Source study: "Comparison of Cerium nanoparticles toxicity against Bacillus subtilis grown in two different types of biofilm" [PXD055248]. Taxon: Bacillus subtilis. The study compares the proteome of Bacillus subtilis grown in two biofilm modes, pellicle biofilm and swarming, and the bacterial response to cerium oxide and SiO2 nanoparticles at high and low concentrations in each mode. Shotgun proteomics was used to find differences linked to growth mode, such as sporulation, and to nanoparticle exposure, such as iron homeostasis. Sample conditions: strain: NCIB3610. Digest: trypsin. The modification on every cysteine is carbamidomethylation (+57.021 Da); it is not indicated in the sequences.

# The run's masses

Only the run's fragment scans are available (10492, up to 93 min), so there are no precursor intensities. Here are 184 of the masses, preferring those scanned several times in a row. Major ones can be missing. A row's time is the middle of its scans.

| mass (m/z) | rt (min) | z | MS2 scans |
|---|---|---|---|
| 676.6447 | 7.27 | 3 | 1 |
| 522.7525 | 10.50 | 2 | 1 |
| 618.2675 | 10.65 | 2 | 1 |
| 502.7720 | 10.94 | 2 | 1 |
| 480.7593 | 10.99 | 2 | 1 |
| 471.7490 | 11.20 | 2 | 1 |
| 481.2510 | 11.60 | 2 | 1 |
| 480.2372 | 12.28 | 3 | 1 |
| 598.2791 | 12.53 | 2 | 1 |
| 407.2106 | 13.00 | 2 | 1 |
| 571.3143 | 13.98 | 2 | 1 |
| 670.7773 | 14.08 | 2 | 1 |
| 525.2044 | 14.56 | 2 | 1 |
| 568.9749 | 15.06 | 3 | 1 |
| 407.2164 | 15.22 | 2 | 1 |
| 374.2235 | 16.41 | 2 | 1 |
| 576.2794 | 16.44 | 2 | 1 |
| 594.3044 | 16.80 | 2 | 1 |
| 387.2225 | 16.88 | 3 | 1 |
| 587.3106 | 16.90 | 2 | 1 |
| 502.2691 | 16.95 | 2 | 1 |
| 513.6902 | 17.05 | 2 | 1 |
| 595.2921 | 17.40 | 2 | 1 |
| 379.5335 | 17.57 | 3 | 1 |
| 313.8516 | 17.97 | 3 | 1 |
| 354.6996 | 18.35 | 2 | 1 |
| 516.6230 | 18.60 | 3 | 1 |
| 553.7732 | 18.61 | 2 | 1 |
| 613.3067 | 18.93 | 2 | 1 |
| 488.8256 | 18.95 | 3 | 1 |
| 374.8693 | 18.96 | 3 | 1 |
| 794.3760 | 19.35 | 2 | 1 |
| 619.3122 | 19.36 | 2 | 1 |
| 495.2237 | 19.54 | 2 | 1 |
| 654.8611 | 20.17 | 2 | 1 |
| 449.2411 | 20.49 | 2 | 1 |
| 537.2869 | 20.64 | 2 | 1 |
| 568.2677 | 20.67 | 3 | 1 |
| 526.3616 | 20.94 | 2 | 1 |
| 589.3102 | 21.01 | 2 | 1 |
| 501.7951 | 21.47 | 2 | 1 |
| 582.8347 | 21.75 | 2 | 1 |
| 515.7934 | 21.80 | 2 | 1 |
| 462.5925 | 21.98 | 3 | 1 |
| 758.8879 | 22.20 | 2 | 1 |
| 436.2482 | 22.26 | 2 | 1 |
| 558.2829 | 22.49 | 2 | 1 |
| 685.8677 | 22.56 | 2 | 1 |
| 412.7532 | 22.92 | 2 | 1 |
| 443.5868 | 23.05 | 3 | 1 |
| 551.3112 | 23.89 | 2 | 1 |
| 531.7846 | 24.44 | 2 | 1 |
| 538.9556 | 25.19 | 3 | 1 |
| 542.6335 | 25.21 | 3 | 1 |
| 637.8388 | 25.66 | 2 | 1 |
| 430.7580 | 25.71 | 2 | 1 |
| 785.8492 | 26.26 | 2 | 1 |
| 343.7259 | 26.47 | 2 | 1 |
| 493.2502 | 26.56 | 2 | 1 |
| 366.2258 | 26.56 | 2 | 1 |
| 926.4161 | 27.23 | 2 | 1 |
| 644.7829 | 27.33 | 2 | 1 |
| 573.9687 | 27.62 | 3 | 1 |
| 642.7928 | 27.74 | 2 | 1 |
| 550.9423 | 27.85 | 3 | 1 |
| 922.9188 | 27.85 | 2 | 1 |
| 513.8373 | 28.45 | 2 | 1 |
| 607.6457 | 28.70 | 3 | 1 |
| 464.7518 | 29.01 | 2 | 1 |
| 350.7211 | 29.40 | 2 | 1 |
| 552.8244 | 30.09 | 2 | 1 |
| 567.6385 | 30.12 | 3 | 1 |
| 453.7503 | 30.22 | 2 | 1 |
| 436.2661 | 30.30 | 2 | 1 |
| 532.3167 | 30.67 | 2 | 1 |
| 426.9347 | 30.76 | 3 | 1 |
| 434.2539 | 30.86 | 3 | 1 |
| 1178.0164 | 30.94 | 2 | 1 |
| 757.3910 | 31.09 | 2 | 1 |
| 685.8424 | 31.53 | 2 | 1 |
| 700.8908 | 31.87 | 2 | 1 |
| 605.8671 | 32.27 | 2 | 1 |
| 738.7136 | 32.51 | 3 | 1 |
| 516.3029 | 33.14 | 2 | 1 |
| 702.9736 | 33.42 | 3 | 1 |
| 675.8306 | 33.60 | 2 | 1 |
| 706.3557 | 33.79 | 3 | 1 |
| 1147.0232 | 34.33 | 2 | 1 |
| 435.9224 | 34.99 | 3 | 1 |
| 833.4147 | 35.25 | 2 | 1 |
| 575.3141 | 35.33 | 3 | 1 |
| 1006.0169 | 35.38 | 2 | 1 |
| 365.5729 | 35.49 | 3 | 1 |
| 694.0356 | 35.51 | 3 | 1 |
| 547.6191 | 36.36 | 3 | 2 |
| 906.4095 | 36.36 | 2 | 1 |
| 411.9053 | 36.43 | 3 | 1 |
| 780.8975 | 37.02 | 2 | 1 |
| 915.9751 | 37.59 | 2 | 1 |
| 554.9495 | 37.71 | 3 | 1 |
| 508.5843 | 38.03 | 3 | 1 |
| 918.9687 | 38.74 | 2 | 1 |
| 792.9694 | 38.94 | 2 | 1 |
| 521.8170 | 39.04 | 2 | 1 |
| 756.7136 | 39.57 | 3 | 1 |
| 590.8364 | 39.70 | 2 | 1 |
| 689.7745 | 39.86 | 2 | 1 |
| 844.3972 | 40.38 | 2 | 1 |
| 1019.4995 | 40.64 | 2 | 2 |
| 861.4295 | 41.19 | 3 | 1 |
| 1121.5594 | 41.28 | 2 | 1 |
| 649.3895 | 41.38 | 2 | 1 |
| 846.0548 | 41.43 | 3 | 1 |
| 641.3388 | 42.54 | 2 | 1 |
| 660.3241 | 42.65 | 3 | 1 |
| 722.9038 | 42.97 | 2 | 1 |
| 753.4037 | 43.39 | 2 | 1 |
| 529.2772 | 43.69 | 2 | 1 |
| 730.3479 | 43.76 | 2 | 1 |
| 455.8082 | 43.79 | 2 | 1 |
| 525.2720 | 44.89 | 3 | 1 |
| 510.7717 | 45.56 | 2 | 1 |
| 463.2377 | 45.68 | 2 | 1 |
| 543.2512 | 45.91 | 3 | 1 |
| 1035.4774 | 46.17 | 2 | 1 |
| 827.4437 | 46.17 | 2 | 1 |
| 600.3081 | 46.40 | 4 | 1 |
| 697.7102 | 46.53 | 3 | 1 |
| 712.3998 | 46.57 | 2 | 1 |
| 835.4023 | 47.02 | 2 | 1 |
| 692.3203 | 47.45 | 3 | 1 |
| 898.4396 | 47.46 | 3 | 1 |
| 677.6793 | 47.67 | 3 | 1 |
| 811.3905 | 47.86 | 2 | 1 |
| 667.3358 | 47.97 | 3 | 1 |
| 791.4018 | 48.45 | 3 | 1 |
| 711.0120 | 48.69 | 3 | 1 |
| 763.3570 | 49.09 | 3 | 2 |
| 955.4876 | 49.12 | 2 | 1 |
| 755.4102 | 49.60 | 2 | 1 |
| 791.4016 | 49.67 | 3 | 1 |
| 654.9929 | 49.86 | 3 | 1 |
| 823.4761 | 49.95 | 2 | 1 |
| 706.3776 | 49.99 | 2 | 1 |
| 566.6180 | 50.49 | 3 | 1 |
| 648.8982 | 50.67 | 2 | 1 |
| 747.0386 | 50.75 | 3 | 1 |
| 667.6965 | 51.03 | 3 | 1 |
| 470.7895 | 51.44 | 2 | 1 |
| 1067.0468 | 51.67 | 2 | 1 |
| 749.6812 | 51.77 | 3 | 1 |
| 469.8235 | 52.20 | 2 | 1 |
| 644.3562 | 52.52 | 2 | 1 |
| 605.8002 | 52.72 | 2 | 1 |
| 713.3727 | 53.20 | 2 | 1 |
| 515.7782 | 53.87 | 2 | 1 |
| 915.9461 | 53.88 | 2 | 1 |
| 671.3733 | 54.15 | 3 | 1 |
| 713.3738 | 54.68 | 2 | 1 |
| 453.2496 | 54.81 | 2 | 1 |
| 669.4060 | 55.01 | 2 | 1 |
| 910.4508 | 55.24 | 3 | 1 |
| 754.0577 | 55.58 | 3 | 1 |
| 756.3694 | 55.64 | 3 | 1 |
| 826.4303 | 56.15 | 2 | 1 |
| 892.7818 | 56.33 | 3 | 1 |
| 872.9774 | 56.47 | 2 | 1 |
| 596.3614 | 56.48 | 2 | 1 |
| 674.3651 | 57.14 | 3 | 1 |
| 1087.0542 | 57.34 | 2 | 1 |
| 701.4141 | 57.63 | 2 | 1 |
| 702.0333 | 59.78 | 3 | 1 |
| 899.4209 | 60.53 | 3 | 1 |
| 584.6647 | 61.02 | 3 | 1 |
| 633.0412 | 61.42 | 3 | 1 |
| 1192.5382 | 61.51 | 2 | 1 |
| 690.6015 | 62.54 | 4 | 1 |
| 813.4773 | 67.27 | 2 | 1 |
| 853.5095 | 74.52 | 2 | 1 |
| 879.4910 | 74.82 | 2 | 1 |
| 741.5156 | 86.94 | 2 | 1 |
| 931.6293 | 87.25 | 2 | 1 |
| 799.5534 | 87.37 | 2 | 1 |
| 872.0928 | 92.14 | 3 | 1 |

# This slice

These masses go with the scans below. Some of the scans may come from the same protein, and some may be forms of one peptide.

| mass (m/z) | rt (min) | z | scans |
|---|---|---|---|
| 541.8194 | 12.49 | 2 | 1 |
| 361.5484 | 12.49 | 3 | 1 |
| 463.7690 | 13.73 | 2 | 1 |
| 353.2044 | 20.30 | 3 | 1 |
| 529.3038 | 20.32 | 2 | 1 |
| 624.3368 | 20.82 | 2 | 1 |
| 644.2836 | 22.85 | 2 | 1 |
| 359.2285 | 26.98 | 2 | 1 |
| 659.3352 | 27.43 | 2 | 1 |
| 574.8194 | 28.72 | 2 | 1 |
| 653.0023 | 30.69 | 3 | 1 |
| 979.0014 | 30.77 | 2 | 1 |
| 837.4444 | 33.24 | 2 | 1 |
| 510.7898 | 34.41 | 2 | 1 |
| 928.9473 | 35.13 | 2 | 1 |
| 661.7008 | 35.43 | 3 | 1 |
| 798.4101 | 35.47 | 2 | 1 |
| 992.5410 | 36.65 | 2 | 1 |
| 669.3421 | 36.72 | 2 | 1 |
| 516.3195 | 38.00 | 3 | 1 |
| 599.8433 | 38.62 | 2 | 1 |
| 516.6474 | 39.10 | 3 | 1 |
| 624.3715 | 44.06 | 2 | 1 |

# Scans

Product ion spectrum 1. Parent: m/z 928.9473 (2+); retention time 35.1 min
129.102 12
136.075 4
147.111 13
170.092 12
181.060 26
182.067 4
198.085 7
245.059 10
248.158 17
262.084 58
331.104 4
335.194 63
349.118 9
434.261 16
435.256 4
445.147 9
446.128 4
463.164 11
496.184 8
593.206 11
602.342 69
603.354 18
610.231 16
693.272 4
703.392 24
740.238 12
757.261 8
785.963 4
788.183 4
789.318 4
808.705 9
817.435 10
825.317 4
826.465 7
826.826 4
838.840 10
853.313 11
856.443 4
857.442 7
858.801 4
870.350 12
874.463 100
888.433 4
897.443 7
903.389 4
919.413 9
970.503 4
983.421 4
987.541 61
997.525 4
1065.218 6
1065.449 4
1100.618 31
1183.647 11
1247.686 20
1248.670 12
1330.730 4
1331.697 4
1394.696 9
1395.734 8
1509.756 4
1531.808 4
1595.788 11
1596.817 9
Peak assignments: 129.102: y1-H2O+; 147.111: y1+; 198.085: b2-CH4SO+; 245.059: b2-NH3+; 248.158: y2+; 262.084: b2+; 331.104: b3-H2O+; 335.194: y3+; 349.118: b3+; 434.261: y4+; 445.147: b4-H2O+; 446.128: b4-NH3+; 463.164: b4+; 496.184: M(ox)SNF internal; 593.206: b5-NH3+; 602.342: y6+; 610.231: b5+; 703.392: y7+; 740.238: b6-NH3+; 757.261: b6+; 817.435: y8+; 853.313: b7-NH3+; 856.443: y9-H2O+; 857.442: y9-NH3+; 870.350: b7+; 874.463: y9+; 970.503: y10-NH3+; 983.421: b8+; 987.541: y10+; 1100.618: y11+; 1247.686: y12+; 1330.730: y13-CH4SO+; 1531.808: y15-CH4SO+; 1595.788: y15+
Putative IDs: {"NM(ox)SNFM(ox)IIGNTPAVSTK": 0.99}
Protein: N-acetylmuramoyl-L-alanine amidase LytC (lytC, Q02114)

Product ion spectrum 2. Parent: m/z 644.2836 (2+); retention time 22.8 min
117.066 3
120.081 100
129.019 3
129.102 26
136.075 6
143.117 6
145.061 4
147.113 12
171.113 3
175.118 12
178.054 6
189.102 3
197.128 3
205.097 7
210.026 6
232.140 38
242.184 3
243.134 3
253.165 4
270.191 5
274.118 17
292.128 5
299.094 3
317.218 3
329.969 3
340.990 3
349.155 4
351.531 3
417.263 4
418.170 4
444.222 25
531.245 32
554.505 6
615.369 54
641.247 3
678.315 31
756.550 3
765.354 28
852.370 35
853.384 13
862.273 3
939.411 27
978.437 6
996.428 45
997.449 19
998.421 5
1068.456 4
Peak assignments: 117.066: a2+; 120.081: immonium F; 145.061: b2+; 175.118: y1+; 205.097: FG internal; 232.140: y2+; 274.118: b3-H2O+; 292.128: b3+; 349.155: b4+; 418.170: b5-H2O+; 444.222: y4+; 531.245: y5+; 678.315: y6+; 765.354: y7+; 852.370: y8+; 939.411: y9+; 978.437: y10-H2O+; 996.428: y10+
Putative IDs: {"GSFGSSSFSPDGR": 0.99}
Protein: Uncharacterized peptidase YuxL (yuxL, P39839)

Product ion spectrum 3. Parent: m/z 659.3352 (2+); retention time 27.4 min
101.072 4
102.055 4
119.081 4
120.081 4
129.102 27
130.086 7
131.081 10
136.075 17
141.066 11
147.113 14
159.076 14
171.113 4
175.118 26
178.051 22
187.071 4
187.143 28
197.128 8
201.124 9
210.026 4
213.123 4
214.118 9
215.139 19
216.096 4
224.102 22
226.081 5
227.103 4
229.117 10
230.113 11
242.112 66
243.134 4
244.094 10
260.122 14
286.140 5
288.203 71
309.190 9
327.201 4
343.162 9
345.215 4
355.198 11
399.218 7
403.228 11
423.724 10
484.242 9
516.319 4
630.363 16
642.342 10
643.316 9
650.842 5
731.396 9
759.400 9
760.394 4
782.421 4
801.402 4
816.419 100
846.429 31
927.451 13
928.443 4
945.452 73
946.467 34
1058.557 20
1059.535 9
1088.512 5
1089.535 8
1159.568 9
Peak assignments: 102.055: immonium E; 131.081: a2+; 141.066: b2-H2O+; 159.076: b2+; 175.118: y1+; 187.071: EG internal; 187.143: TL-CO internal; 197.128: TL-H2O internal; 201.124: ID-CO internal; 215.139: TL internal; 216.096: EN-CO internal; 226.081: EN-H2O internal; 229.117: ID internal; 242.112: b3-H2O+; 243.134: LE internal; 244.094: EN internal; 260.122: b3+; 288.203: y2+; 343.162: NID internal; 355.198: b4-H2O+; 403.228: y3+; 484.242: b5-H2O+; 516.319: y4+; 630.363: y5+; 759.400: y6+; 816.419: y7+; 927.451: y8-H2O+; 928.443: y8-NH3+; 945.452: y8+; 1058.557: y9+
Putative IDs: {"GTTLEGENIDIR": 0.99}
Protein: Peptide deformylase 2 (defB, Q45495)

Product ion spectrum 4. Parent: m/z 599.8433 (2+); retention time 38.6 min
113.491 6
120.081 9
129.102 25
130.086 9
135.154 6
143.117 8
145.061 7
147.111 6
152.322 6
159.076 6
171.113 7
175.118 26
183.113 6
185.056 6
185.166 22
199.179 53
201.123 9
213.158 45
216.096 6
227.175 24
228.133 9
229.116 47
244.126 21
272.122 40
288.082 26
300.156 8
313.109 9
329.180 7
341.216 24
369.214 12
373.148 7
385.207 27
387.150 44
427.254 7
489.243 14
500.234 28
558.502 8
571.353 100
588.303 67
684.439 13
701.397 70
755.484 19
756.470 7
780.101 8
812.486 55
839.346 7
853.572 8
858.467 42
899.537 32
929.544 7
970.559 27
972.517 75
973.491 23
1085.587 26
Peak assignments: 175.118: y1+; 201.123: a2+; 216.096: ASG internal; 229.116: b2+; 300.156: b3+; 329.180: SGAL internal; 571.353: y5+; 684.439: y6+; 755.484: y7+; 812.486: y8+; 899.537: y9+; 970.559: y10+; 1085.587: y11+
Putative IDs: {"LN(deam)ASGALPVLSR": 0.99}
Protein: N-acetylmuramoyl-L-alanine amidase LytC (lytC, Q02114)

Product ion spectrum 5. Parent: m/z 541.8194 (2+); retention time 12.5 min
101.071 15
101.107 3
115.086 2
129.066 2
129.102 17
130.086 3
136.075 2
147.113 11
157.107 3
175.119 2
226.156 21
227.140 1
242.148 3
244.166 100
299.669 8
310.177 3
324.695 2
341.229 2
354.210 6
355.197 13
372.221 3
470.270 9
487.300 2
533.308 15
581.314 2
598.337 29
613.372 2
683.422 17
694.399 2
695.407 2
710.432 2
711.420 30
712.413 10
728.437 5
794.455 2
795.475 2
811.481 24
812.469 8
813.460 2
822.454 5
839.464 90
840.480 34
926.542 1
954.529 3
Peak assignments: 101.071: immonium Q; 101.107: immonium K; 129.102: y1-H2O+; 130.086: y1-NH3+; 147.113: y1+; 226.156: y2-H2O+; 227.140: y2-NH3+; 242.148: QI internal; 244.166: y2+; 299.669: b5++; 341.229: b3+; 355.197: y3-NH3+; 372.221: y3+; 470.270: b4+; 533.308: p-NH3++; 581.314: b5-NH3+; 598.337: b5+; 613.372: y5+; 683.422: a6+; 694.399: b6-NH3+; 711.420: b6+; 811.481: a7+; 813.460: y7+; 822.454: b7-NH3+; 839.464: b7+; 926.542: y8+
Putative IDs: {"RLAEQIQPK": 0.99}
Protein: N-acetylmuramoyl-L-alanine amidase LytC (lytC, Q02114)

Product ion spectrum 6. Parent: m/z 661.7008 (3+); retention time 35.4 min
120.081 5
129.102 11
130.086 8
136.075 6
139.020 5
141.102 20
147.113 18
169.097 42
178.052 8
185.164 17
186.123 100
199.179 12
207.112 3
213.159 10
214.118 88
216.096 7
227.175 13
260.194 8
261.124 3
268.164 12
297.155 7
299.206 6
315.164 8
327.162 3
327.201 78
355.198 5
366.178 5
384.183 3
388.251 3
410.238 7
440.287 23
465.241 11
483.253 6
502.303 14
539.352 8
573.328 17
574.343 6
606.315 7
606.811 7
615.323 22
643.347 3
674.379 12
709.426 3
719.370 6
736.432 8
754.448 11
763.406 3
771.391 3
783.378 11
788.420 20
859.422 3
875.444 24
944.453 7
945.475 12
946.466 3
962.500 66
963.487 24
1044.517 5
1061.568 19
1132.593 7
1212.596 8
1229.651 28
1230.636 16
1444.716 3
Peak assignments: 129.102: y1-H2O+; 130.086: y1-NH3+; 141.102: PA-CO internal; 147.113: y1+; 169.097: PA internal; 185.164: VI-CO internal; 186.123: a2+; 199.179: II-CO internal; 213.159: VI internal; 214.118: b2+; 216.096: NT internal; 227.175: II internal; 260.194: y2+; 268.164: PAV internal; 299.206: a3+; 315.164: VGGT internal; 327.201: b3+; 355.198: PAVS internal; 388.251: y3+; 440.287: b4+; 502.303: y4+; 539.352: b5+; 573.328: y5+; 606.315: y12-H2O++; 606.811: y12-NH3++; 615.323: y12++; 674.379: y6+; 736.432: b8-H2O+; 754.448: b8+; 763.406: y16-H2O++; 771.391: y7-NH3+; 788.420: y7+; 875.444: y8+; 945.475: y9-NH3+; 962.500: y9+; 1044.517: y10-NH3+; 1061.568: y10+; 1132.593: y11+; 1229.651: y12+; 1444.716: y15+
Putative IDs: {"NVIIVGGTPAVSSNTANQIK": 0.99}
Protein: N-acetylmuramoyl-L-alanine amidase LytC (lytC, Q02114)

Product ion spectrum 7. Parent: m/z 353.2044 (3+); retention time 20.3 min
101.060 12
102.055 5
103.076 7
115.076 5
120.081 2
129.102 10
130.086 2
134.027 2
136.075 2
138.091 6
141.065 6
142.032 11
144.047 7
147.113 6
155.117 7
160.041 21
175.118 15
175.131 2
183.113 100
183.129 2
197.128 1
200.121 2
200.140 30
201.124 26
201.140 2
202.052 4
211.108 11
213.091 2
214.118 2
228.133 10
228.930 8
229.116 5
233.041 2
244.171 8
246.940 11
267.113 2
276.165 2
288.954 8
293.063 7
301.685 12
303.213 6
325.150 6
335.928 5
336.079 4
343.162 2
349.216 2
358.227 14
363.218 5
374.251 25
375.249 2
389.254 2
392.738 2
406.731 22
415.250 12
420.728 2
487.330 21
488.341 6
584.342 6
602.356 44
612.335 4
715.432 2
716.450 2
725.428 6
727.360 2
Peak assignments: 102.055: a1+; 175.118: y1+; 200.140: AK internal; 201.124: a2+; 211.108: b2-H2O+; 214.118: VN internal; 228.133: NL internal; 229.116: b2+; 244.171: y4++; 301.685: y5++; 303.213: y2+; 325.150: b3-H2O+; 343.162: b3+; 349.216: y6-H2O++; 358.227: y6++; 374.251: y3+; 406.731: y7-NH3++; 415.250: y7++; 487.330: y4+; 584.342: y5-H2O+; 602.356: y5+; 715.432: y6+
Putative IDs: {"EVNLDIAKR": 0.99}
Protein: N-acetylmuramoyl-L-alanine amidase LytC (lytC, Q02114)

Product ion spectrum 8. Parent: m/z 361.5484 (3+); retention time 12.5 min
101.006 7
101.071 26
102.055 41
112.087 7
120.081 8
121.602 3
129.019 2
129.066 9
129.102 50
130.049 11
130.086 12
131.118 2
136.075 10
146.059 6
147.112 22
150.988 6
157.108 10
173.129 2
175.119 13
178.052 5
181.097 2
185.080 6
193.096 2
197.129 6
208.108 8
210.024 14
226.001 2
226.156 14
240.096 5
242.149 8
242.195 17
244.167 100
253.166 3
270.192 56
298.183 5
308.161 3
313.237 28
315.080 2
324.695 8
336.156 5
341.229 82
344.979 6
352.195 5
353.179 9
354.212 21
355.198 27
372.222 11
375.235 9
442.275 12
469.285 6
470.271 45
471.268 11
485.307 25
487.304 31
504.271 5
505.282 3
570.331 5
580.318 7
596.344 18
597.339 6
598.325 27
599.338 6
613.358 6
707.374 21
The same neutral mass as scan 5, in a different charge state and at about the same time. Shared peaks include scan 5's b3+, b4+, b5+, y1+, y2+, y3+ and y5+.
Peak assignments: 101.071: immonium Q; 102.055: immonium E; 112.087: immonium R-NH3; 129.102: y1-H2O+; 130.086: y1-NH3+; 147.112: y1+; 226.156: y2-H2O+; 242.149: QI internal; 242.195: a2+; 244.167: y2+; 253.166: b2-NH3+; 270.192: b2+; 313.237: a3+; 341.229: b3+; 354.212: y3-H2O+; 355.198: y3-NH3+; 372.222: y3+; 442.275: a4+; 470.271: b4+; 485.307: y4+; 570.331: a5+; 580.318: b5-H2O+; 596.344: y5-NH3+; 598.325: b5+; 613.358: y5+
Putative IDs: {"RLAEQIQPK": 0.99}
Protein: N-acetylmuramoyl-L-alanine amidase LytC (lytC, Q02114)

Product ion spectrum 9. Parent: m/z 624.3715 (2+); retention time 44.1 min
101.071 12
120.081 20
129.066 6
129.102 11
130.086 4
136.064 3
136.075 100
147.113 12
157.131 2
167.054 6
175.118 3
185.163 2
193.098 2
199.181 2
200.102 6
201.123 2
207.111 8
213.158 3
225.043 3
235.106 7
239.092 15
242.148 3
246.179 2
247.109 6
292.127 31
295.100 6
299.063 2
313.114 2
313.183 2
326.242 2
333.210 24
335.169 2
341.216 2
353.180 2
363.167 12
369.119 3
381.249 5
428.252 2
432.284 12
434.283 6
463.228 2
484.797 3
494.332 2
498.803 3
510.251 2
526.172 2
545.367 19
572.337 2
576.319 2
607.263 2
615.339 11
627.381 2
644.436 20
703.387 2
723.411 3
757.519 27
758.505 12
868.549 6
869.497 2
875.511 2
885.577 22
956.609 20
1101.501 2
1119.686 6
Peak assignments: 101.071: a2+; 129.066: b2+; 129.102: y1-H2O+; 130.086: y1-NH3+; 136.075: immonium Y; 147.113: y1+; 185.163: LV-CO internal; 200.102: AQ internal; 207.111: AY-CO internal; 213.158: LV internal; 235.106: AY internal; 246.179: y2+; 292.127: b3+; 326.242: LVL internal; 333.210: y3+; 335.169: a4+; 341.216: QLV internal; 363.167: b4+; 432.284: y4+; 434.283: y8-H2O++; 545.367: y5+; 644.436: y6+; 703.387: b7+; 757.519: y7+; 868.549: y8-NH3+; 885.577: y8+; 956.609: y9+; 1119.686: y10+
Putative IDs: {"GAYAQLVLVSVK": 0.99}
Protein: Uncharacterized peptidase YuxL (yuxL, P39839)

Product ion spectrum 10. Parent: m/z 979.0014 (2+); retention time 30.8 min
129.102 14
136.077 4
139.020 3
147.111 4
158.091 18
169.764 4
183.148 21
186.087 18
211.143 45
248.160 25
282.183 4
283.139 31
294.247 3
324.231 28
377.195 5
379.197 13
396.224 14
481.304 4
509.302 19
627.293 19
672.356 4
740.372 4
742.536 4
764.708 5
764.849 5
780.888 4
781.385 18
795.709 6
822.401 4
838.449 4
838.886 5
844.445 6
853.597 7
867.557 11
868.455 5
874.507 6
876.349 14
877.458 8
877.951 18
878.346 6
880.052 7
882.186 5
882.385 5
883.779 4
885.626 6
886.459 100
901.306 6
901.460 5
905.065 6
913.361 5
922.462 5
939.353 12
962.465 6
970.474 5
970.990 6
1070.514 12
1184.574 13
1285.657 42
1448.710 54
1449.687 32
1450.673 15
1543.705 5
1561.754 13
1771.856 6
Peak assignments: 129.102: y1-H2O+; 136.077: immonium Y; 147.111: y1+; 158.091: a2+; 183.148: PL-CO internal; 186.087: b2+; 211.143: PL internal; 248.160: y2+; 283.139: b3+; 379.197: b4-NH3+; 396.224: b4+; 509.302: b5+; 627.293: y5+; 740.372: y6+; 781.385: y13++; 877.458: y15-H2O++; 877.951: y15-NH3++; 886.459: y15++; 970.474: p-NH3++; 1184.574: y10+; 1448.710: y12+; 1561.754: y13+
Putative IDs: {"NAPLLYTNSDKLSYETK": 0.99}
Protein: N-acetylmuramoyl-L-alanine amidase LytC (lytC, Q02114)

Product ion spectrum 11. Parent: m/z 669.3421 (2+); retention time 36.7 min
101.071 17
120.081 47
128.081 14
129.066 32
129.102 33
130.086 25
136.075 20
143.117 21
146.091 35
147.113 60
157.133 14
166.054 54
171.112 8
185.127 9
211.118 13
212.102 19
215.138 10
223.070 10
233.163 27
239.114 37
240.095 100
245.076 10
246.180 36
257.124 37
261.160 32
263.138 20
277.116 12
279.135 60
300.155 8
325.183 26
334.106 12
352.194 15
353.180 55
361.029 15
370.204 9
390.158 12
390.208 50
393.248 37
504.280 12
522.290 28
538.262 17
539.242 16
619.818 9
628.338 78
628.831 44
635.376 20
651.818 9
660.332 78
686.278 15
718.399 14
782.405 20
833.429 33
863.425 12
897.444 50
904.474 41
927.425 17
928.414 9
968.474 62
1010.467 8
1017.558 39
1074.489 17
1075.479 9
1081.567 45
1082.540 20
Peak assignments: 101.071: a1+; 120.081: immonium F; 129.102: y1-H2O+; 130.086: y1-NH3+; 147.113: y1+; 157.133: LA-CO internal; 185.127: LA internal; 239.114: b2-H2O+; 240.095: b2-NH3+; 246.180: y2+; 257.124: b2+; 277.116: EF internal; 300.155: LAD internal; 334.106: ADM(ox) internal; 352.194: b3-H2O+; 353.180: b3-NH3+; 370.204: b3+; 393.248: y3+; 504.280: y4-H2O+; 522.290: y4+; 538.262: b5-H2O+; 539.242: b5-NH3+; 635.376: y5+; 660.332: p-H2O++; 686.278: b6-NH3+; 782.405: y6+; 897.444: y7+; 904.474: y8-CH4SO+; 927.425: b8-H2O+; 928.414: b8-NH3+; 968.474: y8+; 1017.558: y9-CH4SO+; 1074.489: b9-H2O+; 1075.479: b9-NH3+; 1081.567: y9+
Putative IDs: {"QQLADM(ox)IEFVK": 0.99}
Protein: Peptide deformylase 2 (defB, Q45495)

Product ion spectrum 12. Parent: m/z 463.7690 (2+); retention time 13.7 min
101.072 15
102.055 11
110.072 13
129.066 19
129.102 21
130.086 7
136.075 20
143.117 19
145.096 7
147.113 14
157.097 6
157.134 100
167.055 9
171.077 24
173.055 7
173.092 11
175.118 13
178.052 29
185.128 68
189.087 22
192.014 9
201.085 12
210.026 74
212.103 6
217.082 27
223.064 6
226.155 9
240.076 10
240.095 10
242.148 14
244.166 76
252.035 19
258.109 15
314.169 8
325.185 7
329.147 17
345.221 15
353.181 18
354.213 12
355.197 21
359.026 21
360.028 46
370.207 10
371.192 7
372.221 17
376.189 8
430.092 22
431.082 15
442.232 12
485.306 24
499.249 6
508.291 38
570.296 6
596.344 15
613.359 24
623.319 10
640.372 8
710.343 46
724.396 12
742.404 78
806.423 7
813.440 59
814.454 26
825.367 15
Relative to scan 8, this peptide measures about 156.10 Da lighter. Shared peaks include that scan's y1+, y2+, y3+, y4+ and y5+. Shifted by that mass: scan 8's b3+ to 185.128 (b2+ here), b4+ to 314.169 (b3+ here), b5+ to 442.232 (b4+ here).
Peak assignments: 101.072: immonium Q; 102.055: immonium E; 129.102: y1-H2O+; 130.086: y1-NH3+; 147.113: y1+; 157.134: a2+; 185.128: b2+; 226.155: y2-H2O+; 244.166: y2+; 314.169: b3+; 329.147: AEQ internal; 353.181: EQI-H2O internal; 354.213: y3-H2O+; 355.197: y3-NH3+; 370.207: QIQ internal; 371.192: EQI internal; 372.221: y3+; 442.232: b4+; 485.306: y4+; 499.249: EQIQ internal; 596.344: y5-NH3+; 613.359: y5+; 724.396: y6-H2O+; 742.404: y6+; 813.440: y7+
Putative IDs: {"LAEQIQPK": 0.99}
Protein: N-acetylmuramoyl-L-alanine amidase LytC (lytC, Q02114)

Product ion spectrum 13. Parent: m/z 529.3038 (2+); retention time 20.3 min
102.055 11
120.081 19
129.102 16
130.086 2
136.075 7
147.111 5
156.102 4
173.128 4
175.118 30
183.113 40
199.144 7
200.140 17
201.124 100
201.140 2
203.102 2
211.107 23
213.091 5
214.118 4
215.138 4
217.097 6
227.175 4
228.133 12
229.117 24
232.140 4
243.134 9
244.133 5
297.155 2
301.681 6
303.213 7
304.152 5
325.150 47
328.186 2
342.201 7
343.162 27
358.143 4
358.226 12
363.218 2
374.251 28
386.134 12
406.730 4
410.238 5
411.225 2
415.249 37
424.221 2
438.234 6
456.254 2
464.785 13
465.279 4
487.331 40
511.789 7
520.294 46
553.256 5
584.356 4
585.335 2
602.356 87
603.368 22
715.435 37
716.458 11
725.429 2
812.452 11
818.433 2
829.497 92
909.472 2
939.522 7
The same neutral mass as scan 7, in a different charge state and at about the same time. The peaks in common include scan 7's y2+, y3+, y4+, y5+, y5++, y6+, y6++ and y7++.
Peak assignments: 102.055: a1+; 175.118: y1+; 200.140: AK internal; 201.124: a2+; 211.107: b2-H2O+; 214.118: VN internal; 228.133: NL internal; 229.117: b2+; 301.681: y5++; 303.213: y2+; 325.150: b3-H2O+; 342.201: LDI internal; 343.162: b3+; 358.226: y6++; 374.251: y3+; 406.730: y7-NH3++; 415.249: y7++; 438.234: b4-H2O+; 456.254: b4+; 464.785: y8++; 487.331: y4+; 520.294: p-H2O++; 553.256: b5-H2O+; 584.356: y5-H2O+; 585.335: y5-NH3+; 602.356: y5+; 715.435: y6+; 812.452: y7-NH3+; 829.497: y7+
Putative IDs: {"EVNLDIAKR": 0.99}
Protein: N-acetylmuramoyl-L-alanine amidase LytC (lytC, Q02114)

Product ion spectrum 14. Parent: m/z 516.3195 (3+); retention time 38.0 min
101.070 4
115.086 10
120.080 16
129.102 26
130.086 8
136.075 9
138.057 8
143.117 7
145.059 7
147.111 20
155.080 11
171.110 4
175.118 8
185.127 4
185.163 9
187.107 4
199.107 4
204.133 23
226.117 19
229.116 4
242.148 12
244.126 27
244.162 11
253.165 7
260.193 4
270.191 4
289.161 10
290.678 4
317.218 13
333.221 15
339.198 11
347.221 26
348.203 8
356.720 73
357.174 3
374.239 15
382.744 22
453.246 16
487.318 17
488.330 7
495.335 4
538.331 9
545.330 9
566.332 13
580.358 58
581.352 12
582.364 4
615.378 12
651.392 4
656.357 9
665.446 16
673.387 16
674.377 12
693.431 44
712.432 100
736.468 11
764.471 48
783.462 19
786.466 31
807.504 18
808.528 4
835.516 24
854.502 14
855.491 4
Peak assignments: 101.070: immonium Q; 129.102: y1-H2O+; 130.086: y1-NH3+; 143.117: GL-CO internal; 147.111: y1+; 155.080: PG internal; 171.110: GL internal; 175.118: b3-H2O++; 185.127: LA internal; 226.117: PQ internal; 242.148: QI internal; 244.162: y4++; 253.165: b2-NH3+; 260.193: y2+; 270.191: b2+; 290.678: b6++; 339.198: PQI internal; 347.221: b7++; 348.203: y6-NH3++; 356.720: y6++; 374.239: y3+; 382.744: b8++; 453.246: PQIN internal; 487.318: y4+; 580.358: b6+; 615.378: y5+; 693.431: b7+; 712.432: y6+; 764.471: b8+; 783.462: y7+; 835.516: b9+; 854.502: y8+
Putative IDs: {"LRPGVGLAAPQINIK": 0.99}
Protein: Peptide deformylase 2 (defB, Q45495)

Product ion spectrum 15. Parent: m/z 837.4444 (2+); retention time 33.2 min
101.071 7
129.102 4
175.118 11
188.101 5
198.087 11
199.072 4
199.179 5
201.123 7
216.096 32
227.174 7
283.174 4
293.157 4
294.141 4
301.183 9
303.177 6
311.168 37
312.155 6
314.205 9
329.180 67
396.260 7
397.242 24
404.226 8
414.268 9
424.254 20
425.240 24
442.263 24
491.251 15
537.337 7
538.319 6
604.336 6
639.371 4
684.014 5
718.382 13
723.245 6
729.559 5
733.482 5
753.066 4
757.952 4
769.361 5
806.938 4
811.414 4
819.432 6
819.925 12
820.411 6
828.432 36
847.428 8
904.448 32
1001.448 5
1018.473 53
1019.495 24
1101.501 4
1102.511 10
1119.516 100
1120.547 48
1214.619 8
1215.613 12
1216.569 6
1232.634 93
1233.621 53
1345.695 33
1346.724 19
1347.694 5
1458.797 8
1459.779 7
Peak assignments: 101.071: a1+; 175.118: y1+; 188.101: a2+; 198.087: b2-H2O+; 199.072: b2-NH3+; 199.179: LI-CO internal; 201.123: SL internal; 216.096: b2+; 227.174: LI internal; 301.183: a3+; 303.177: y3+; 311.168: b3-H2O+; 312.155: b3-NH3+; 314.205: SLI internal; 329.180: b3+; 404.226: y4+; 414.268: a4+; 424.254: b4-H2O+; 425.240: b4-NH3+; 442.263: b4+; 491.251: y5+; 537.337: b5-H2O+; 538.319: b5-NH3+; 604.336: y6+; 639.371: b6-NH3+; 718.382: y7+; 828.432: p-H2O++; 847.428: y8+; 904.448: y9+; 1001.448: y10-NH3+; 1018.473: y10+; 1101.501: y11-H2O+; 1102.511: y11-NH3+; 1119.516: y11+; 1214.619: y12-H2O+; 1215.613: y12-NH3+; 1232.634: y12+; 1345.695: y13+; 1458.797: y14+
Putative IDs: {"QSLILTNGENLSTGAR": 0.99}
Protein: N-acetylmuramoyl-L-alanine amidase LytC (lytC, Q02114)

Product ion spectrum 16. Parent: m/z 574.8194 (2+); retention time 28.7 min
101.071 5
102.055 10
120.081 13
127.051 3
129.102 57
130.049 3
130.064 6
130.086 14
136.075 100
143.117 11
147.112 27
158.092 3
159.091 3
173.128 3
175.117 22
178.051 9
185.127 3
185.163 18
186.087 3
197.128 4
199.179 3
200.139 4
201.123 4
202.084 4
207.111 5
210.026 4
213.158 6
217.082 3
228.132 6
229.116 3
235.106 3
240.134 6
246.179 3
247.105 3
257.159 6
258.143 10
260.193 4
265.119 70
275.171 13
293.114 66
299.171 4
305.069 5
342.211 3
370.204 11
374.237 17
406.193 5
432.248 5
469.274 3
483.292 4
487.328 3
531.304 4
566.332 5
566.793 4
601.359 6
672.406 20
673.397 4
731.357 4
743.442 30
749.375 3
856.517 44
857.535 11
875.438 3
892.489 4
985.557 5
Peak assignments: 101.071: immonium Q; 102.055: immonium E; 129.102: y1-H2O+; 130.086: y1-NH3+; 136.075: immonium Y; 147.112: y1+; 158.092: AN-CO internal; 185.127: LA internal; 185.163: IV-CO internal; 186.087: AN internal; 200.139: NI-CO internal; 213.158: IV internal; 228.132: NI internal; 257.159: y2-H2O+; 258.143: y2-NH3+; 265.119: a2+; 275.171: y2+; 293.114: b2+; 299.171: ANI internal; 370.204: LAAN internal; 374.237: y3+; 406.193: b3+; 487.328: y4+; 601.359: y5+; 672.406: y6+; 743.442: y7+; 856.517: y8+; 985.557: y9+
Putative IDs: {"YELAANIVQK": 0.99}
Protein: N-acetylmuramoyl-L-alanine amidase LytC (lytC, Q02114)

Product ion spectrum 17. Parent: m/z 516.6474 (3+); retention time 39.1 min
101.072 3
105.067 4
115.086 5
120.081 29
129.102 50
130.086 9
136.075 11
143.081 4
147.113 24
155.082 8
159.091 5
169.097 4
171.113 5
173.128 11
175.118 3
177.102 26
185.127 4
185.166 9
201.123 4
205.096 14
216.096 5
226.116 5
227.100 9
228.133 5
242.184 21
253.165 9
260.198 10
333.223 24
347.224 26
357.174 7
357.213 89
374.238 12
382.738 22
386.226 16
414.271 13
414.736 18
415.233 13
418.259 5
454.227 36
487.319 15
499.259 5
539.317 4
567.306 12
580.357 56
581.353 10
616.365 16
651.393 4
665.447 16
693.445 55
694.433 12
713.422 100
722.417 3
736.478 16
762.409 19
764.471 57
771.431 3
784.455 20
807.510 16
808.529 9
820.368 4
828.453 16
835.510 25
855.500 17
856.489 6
Compared with scan 14, this peptide measures about 0.98 Da heavier. Recurring here: that scan's b7++, b8+, b8++, b9+, y1+, y2+, y3+ and y4+. Moved by the same mass, divided by the ion's charge: scan 14's y5+ to 616.365, y6+ to 713.422, y6++ to 357.213, y7+ to 784.455, y8+ to 855.500.
Peak assignments: 115.086: AA-CO internal; 129.102: y1-H2O+; 130.086: y1-NH3+; 143.081: AA internal; 147.113: y1+; 155.082: PG internal; 169.097: AP internal; 171.113: GL internal; 175.118: b3-H2O++; 185.127: LA internal; 227.100: PQ(deam) internal; 228.133: IN internal; 242.184: y2-H2O+; 253.165: b2-NH3+; 260.198: y2+; 347.224: b7++; 357.174: Q(deam)IN internal; 357.213: y6++; 374.238: y3+; 382.738: b8++; 418.259: b9++; 454.227: PQ(deam)IN internal; 487.319: y4+; 580.357: b6+; 616.365: y5+; 665.447: a7+; 693.445: b7+; 713.422: y6+; 736.478: a8+; 764.471: b8+; 784.455: y7+; 835.510: b9+; 855.500: y8+
Putative IDs: {"LRPGVGLAAPQ(deam)INIK": 0.98}
Protein: Peptide deformylase 2 (defB, Q45495)

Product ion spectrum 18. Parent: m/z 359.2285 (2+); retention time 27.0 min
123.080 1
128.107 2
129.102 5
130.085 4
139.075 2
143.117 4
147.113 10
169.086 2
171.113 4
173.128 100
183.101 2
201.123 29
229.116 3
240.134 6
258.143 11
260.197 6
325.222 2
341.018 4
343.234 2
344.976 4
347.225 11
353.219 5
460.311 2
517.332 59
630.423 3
Peak assignments: 129.102: y1-H2O+; 130.085: y1-NH3+; 143.117: LG-CO internal; 147.113: y1+; 171.113: LG internal; 173.128: a2+; 201.123: b2+; 240.134: b3-H2O+; 258.143: b3+; 260.197: y2+; 347.225: y3+; 353.219: b4-H2O+; 460.311: y4+; 517.332: y5+; 630.423: y6+
Putative IDs: {"SLGISIK": 0.99}
Protein: N-acetylmuramoyl-L-alanine amidase LytC (lytC, Q02114)

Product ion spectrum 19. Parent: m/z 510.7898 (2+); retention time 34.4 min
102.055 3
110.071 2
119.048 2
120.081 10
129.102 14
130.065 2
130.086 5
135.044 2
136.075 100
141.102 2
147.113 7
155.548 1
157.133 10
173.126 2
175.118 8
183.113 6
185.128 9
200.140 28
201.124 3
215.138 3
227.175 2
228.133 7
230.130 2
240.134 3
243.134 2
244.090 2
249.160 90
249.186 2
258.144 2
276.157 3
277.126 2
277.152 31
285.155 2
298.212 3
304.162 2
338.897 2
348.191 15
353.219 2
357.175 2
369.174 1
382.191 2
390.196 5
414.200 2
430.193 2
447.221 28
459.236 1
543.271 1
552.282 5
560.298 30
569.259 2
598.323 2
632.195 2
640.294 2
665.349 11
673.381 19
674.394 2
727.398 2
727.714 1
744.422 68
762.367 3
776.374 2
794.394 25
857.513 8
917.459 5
Peak assignments: 102.055: immonium E; 129.102: y1-H2O+; 130.086: y1-NH3+; 136.075: immonium Y; 147.113: y1+; 157.133: LA-CO internal; 185.128: LA internal; 227.175: LL internal; 244.090: NE internal; 249.160: a2+; 258.144: y2-H2O+; 276.157: y2+; 277.152: b2+; 285.155: LGN internal; 298.212: LAL internal; 348.191: b3+; 390.196: y3+; 414.200: LGNE internal; 430.193: y4-NH3+; 447.221: y4+; 543.271: y5-NH3+; 560.298: y5+; 673.381: y6+; 727.398: y7-NH3+; 744.422: y7+; 857.513: y8+
Putative IDs: {"YLALLGNEK": 0.99}
Protein: Uncharacterized peptidase YuxL (yuxL, P39839)

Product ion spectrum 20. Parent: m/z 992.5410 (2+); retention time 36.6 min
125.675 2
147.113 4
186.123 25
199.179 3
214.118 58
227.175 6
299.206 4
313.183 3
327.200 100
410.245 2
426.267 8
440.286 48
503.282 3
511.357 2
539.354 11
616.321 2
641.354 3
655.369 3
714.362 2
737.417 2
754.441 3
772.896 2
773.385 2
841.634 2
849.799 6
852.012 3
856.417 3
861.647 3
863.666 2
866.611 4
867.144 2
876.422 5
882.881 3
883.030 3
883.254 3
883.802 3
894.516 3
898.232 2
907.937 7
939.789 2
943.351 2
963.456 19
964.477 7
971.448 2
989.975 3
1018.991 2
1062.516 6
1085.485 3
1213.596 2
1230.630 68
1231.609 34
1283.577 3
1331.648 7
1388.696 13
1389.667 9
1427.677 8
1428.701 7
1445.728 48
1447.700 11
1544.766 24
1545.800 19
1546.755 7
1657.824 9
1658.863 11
Relative to scan 6, this peptide measures about 0.99 Da heavier. The peaks in common include that scan's b2+, b3+, b4+, b5+, b8+ and y1+. Shifted by that mass: scan 6's y4+ to 503.282, y12+ to 1230.630, y15+ to 1445.728.
Peak assignments: 147.113: y1+; 186.123: a2+; 199.179: II-CO internal; 214.118: b2+; 227.175: II internal; 299.206: a3+; 327.200: b3+; 440.286: b4+; 503.282: y4+; 511.357: a5+; 539.354: b5+; 714.362: y15-H2O++; 737.417: b8-NH3+; 754.441: b8+; 772.896: y16++; 963.456: y9+; 1213.596: y12-NH3+; 1230.630: y12+; 1388.696: y14+; 1428.701: y15-NH3+; 1445.728: y15+; 1544.766: y16+
Putative IDs: {"NVIIVGGTPAVSSNTANQ(deam)IK": 0.50, "NVIIVGGTPAVSSNTAN(deam)QIK": 0.35}
Protein: N-acetylmuramoyl-L-alanine amidase LytC (lytC, Q02114)

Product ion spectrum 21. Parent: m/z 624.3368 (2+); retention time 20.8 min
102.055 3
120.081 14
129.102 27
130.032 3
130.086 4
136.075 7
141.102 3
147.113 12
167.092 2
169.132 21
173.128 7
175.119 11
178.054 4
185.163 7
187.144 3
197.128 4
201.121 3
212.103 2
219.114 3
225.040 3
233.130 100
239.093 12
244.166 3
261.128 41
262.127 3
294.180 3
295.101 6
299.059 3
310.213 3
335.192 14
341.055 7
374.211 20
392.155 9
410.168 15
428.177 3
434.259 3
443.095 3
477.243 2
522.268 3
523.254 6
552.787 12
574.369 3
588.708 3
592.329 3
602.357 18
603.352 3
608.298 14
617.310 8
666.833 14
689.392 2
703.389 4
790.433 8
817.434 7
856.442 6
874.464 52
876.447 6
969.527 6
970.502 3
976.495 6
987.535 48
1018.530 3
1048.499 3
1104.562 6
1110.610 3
Against scan 1, this peptide measures about 609.22 Da lighter. Shared peaks include scan 1's y1+, y3+, y4+, y6+, y7+, y8+, y9+ and y10+. Shifted by that mass: scan 1's b7+ to 261.128 (b2+ here).
Peak assignments: 129.102: y1-H2O+; 130.086: y1-NH3+; 147.113: y1+; 197.128: b2-CH4SO+; 233.130: a2+; 261.128: b2+; 310.213: b3-CH4SO+; 335.192: y3+; 374.211: b3+; 434.259: y4+; 602.357: y6+; 703.389: y7+; 817.434: y8+; 856.442: y9-H2O+; 874.464: y9+; 969.527: y10-H2O+; 970.502: y10-NH3+; 987.535: y10+
Putative IDs: {"M(ox)IIGNTPAVSTK": 0.99}
Protein: N-acetylmuramoyl-L-alanine amidase LytC (lytC, Q02114)

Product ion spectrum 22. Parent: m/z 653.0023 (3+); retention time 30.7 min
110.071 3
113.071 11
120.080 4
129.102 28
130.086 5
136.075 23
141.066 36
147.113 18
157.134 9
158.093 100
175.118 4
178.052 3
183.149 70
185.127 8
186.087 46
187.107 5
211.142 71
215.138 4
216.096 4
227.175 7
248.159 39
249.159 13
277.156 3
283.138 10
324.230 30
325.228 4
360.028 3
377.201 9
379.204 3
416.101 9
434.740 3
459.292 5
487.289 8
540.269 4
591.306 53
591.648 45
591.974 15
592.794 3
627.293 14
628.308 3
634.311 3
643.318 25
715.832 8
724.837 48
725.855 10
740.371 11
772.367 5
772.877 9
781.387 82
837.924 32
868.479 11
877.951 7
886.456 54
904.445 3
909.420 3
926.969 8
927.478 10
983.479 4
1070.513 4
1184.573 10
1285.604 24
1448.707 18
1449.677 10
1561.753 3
The same neutral mass as scan 10, at another charge and at about the same time. Shared peaks include scan 10's y2+, y5+, y6+, y10+, y12+, y13+, y13++ and y15++.
Peak assignments: 129.102: y1-H2O+; 130.086: y1-NH3+; 136.075: immonium Y; 147.113: y1+; 158.093: a2+; 183.149: PL-CO internal; 186.087: b2+; 211.142: PL internal; 216.096: TN internal; 227.175: LL internal; 248.159: y2+; 283.138: b3+; 377.201: y3+; 379.204: b4-NH3+; 434.740: y7++; 487.289: PLLY internal; 540.269: y4+; 591.306: y15+++; 592.794: y10++; 627.293: y5+; 634.311: y11-H2O++; 643.318: y11++; 715.832: y12-H2O++; 724.837: y12++; 740.371: y6+; 772.877: y13-NH3++; 781.387: y13++; 837.924: y14++; 868.479: y7+; 877.951: y15-NH3++; 886.456: y15++; 1184.573: y10+; 1285.604: y11+; 1448.707: y12+; 1561.753: y13+
Putative IDs: {"NAPLLYTNSDKLSYETK": 0.99}
Protein: N-acetylmuramoyl-L-alanine amidase LytC (lytC, Q02114)

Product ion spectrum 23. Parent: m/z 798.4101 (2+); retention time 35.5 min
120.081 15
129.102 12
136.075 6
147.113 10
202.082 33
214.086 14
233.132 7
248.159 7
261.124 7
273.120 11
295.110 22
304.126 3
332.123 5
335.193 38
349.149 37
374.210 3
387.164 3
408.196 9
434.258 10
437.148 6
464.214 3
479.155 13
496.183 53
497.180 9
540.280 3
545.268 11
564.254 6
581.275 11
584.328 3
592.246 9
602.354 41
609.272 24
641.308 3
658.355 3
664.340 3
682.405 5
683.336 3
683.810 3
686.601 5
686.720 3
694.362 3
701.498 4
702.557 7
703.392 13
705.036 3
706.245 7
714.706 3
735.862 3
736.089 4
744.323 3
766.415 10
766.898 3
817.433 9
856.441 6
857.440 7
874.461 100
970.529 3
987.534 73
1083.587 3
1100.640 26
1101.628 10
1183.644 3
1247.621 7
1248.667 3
Relative to scan 1, this peptide measures about 261.07 Da lighter. Recurring here: scan 1's y3+, y4+, y6+, y7+, y8+, y9+, y10+ and y11+. Shifted by that mass: scan 1's b5+ to 349.149 (b3+ here), b6+ to 496.183 (b4+ here), b7+ to 609.272 (b5+ here).
Peak assignments: 120.081: immonium F; 129.102: y1-H2O+; 147.113: y1+; 202.082: b2+; 233.132: M(ox)I-CO internal; 248.159: y2+; 261.124: M(ox)I internal; 273.120: GNT internal; 295.110: FM(ox) internal; 332.123: b3-NH3+; 335.193: y3+; 349.149: b3+; 374.210: M(ox)II internal; 408.196: FM(ox)I internal; 434.258: y4+; 479.155: b4-NH3+; 496.183: b4+; 545.268: b5-CH4SO+; 581.275: a5+; 592.246: b5-NH3+; 602.354: y6+; 609.272: b5+; 658.355: b6-CH4SO+; 703.392: y7+; 817.433: y8+; 856.441: y9-H2O+; 857.440: y9-NH3+; 874.461: y9+; 970.529: y10-NH3+; 987.534: y10+; 1083.587: y11-NH3+; 1100.640: y11+
Putative IDs: {"SNFM(ox)IIGNTPAVSTK": 0.99}
Protein: N-acetylmuramoyl-L-alanine amidase LytC (lytC, Q02114)

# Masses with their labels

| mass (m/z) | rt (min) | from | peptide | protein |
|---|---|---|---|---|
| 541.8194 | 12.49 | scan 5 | RLAEQIQPK | lytC |
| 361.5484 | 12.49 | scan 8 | RLAEQIQPK | lytC |
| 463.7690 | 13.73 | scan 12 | LAEQIQPK | lytC |
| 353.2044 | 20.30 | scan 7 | EVNLDIAKR | lytC |
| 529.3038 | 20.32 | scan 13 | EVNLDIAKR | lytC |
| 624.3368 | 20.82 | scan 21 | M(ox)IIGNTPAVSTK | lytC |
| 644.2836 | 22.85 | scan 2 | GSFGSSSFSPDGR | yuxL |
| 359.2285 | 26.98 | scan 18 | SLGISIK | lytC |
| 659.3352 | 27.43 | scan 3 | GTTLEGENIDIR | defB |
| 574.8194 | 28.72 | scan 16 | YELAANIVQK | lytC |
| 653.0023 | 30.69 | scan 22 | NAPLLYTNSDKLSYETK | lytC |
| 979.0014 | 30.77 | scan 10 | NAPLLYTNSDKLSYETK | lytC |
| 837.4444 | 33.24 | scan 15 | QSLILTNGENLSTGAR | lytC |
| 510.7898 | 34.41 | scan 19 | YLALLGNEK | yuxL |
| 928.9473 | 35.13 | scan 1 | NM(ox)SNFM(ox)IIGNTPAVSTK | lytC |
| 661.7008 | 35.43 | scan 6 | NVIIVGGTPAVSSNTANQIK | lytC |
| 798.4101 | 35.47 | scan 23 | SNFM(ox)IIGNTPAVSTK | lytC |
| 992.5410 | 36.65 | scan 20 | NVIIVGGTPAVSSNTANQ(deam)IK (site uncertain) | lytC |
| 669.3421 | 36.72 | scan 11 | QQLADM(ox)IEFVK | defB |
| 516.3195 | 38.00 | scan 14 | LRPGVGLAAPQINIK | defB |
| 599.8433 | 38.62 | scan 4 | LN(deam)ASGALPVLSR | lytC |
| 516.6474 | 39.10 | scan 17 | LRPGVGLAAPQ(deam)INIK | defB |
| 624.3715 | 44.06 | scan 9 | GAYAQLVLVSVK | yuxL |

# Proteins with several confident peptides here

- Scans 1, 4, 5, 6, 7, 8, 10, 12, 13, 15, 16, 18, 20, 21, 22 and 23: 12 peptides of N-acetylmuramoyl-L-alanine amidase LytC (lytC, Q02114). These scans cover residues 76-92, 102-128, 230-239, 270-285, 292-308, 344-352, 357-368 and 422-430 of its 496 residues.
- Scans 2, 9 and 19: 3 peptides of Uncharacterized peptidase YuxL (yuxL, P39839). These scans cover residues 166-177 and 239-260 of its 657 residues.
- Scans 3, 11, 14 and 17: 3 peptides of Peptide deformylase 2 (defB, Q45495). These scans cover residues 32-42, 55-69 and 131-142 of its 184 residues.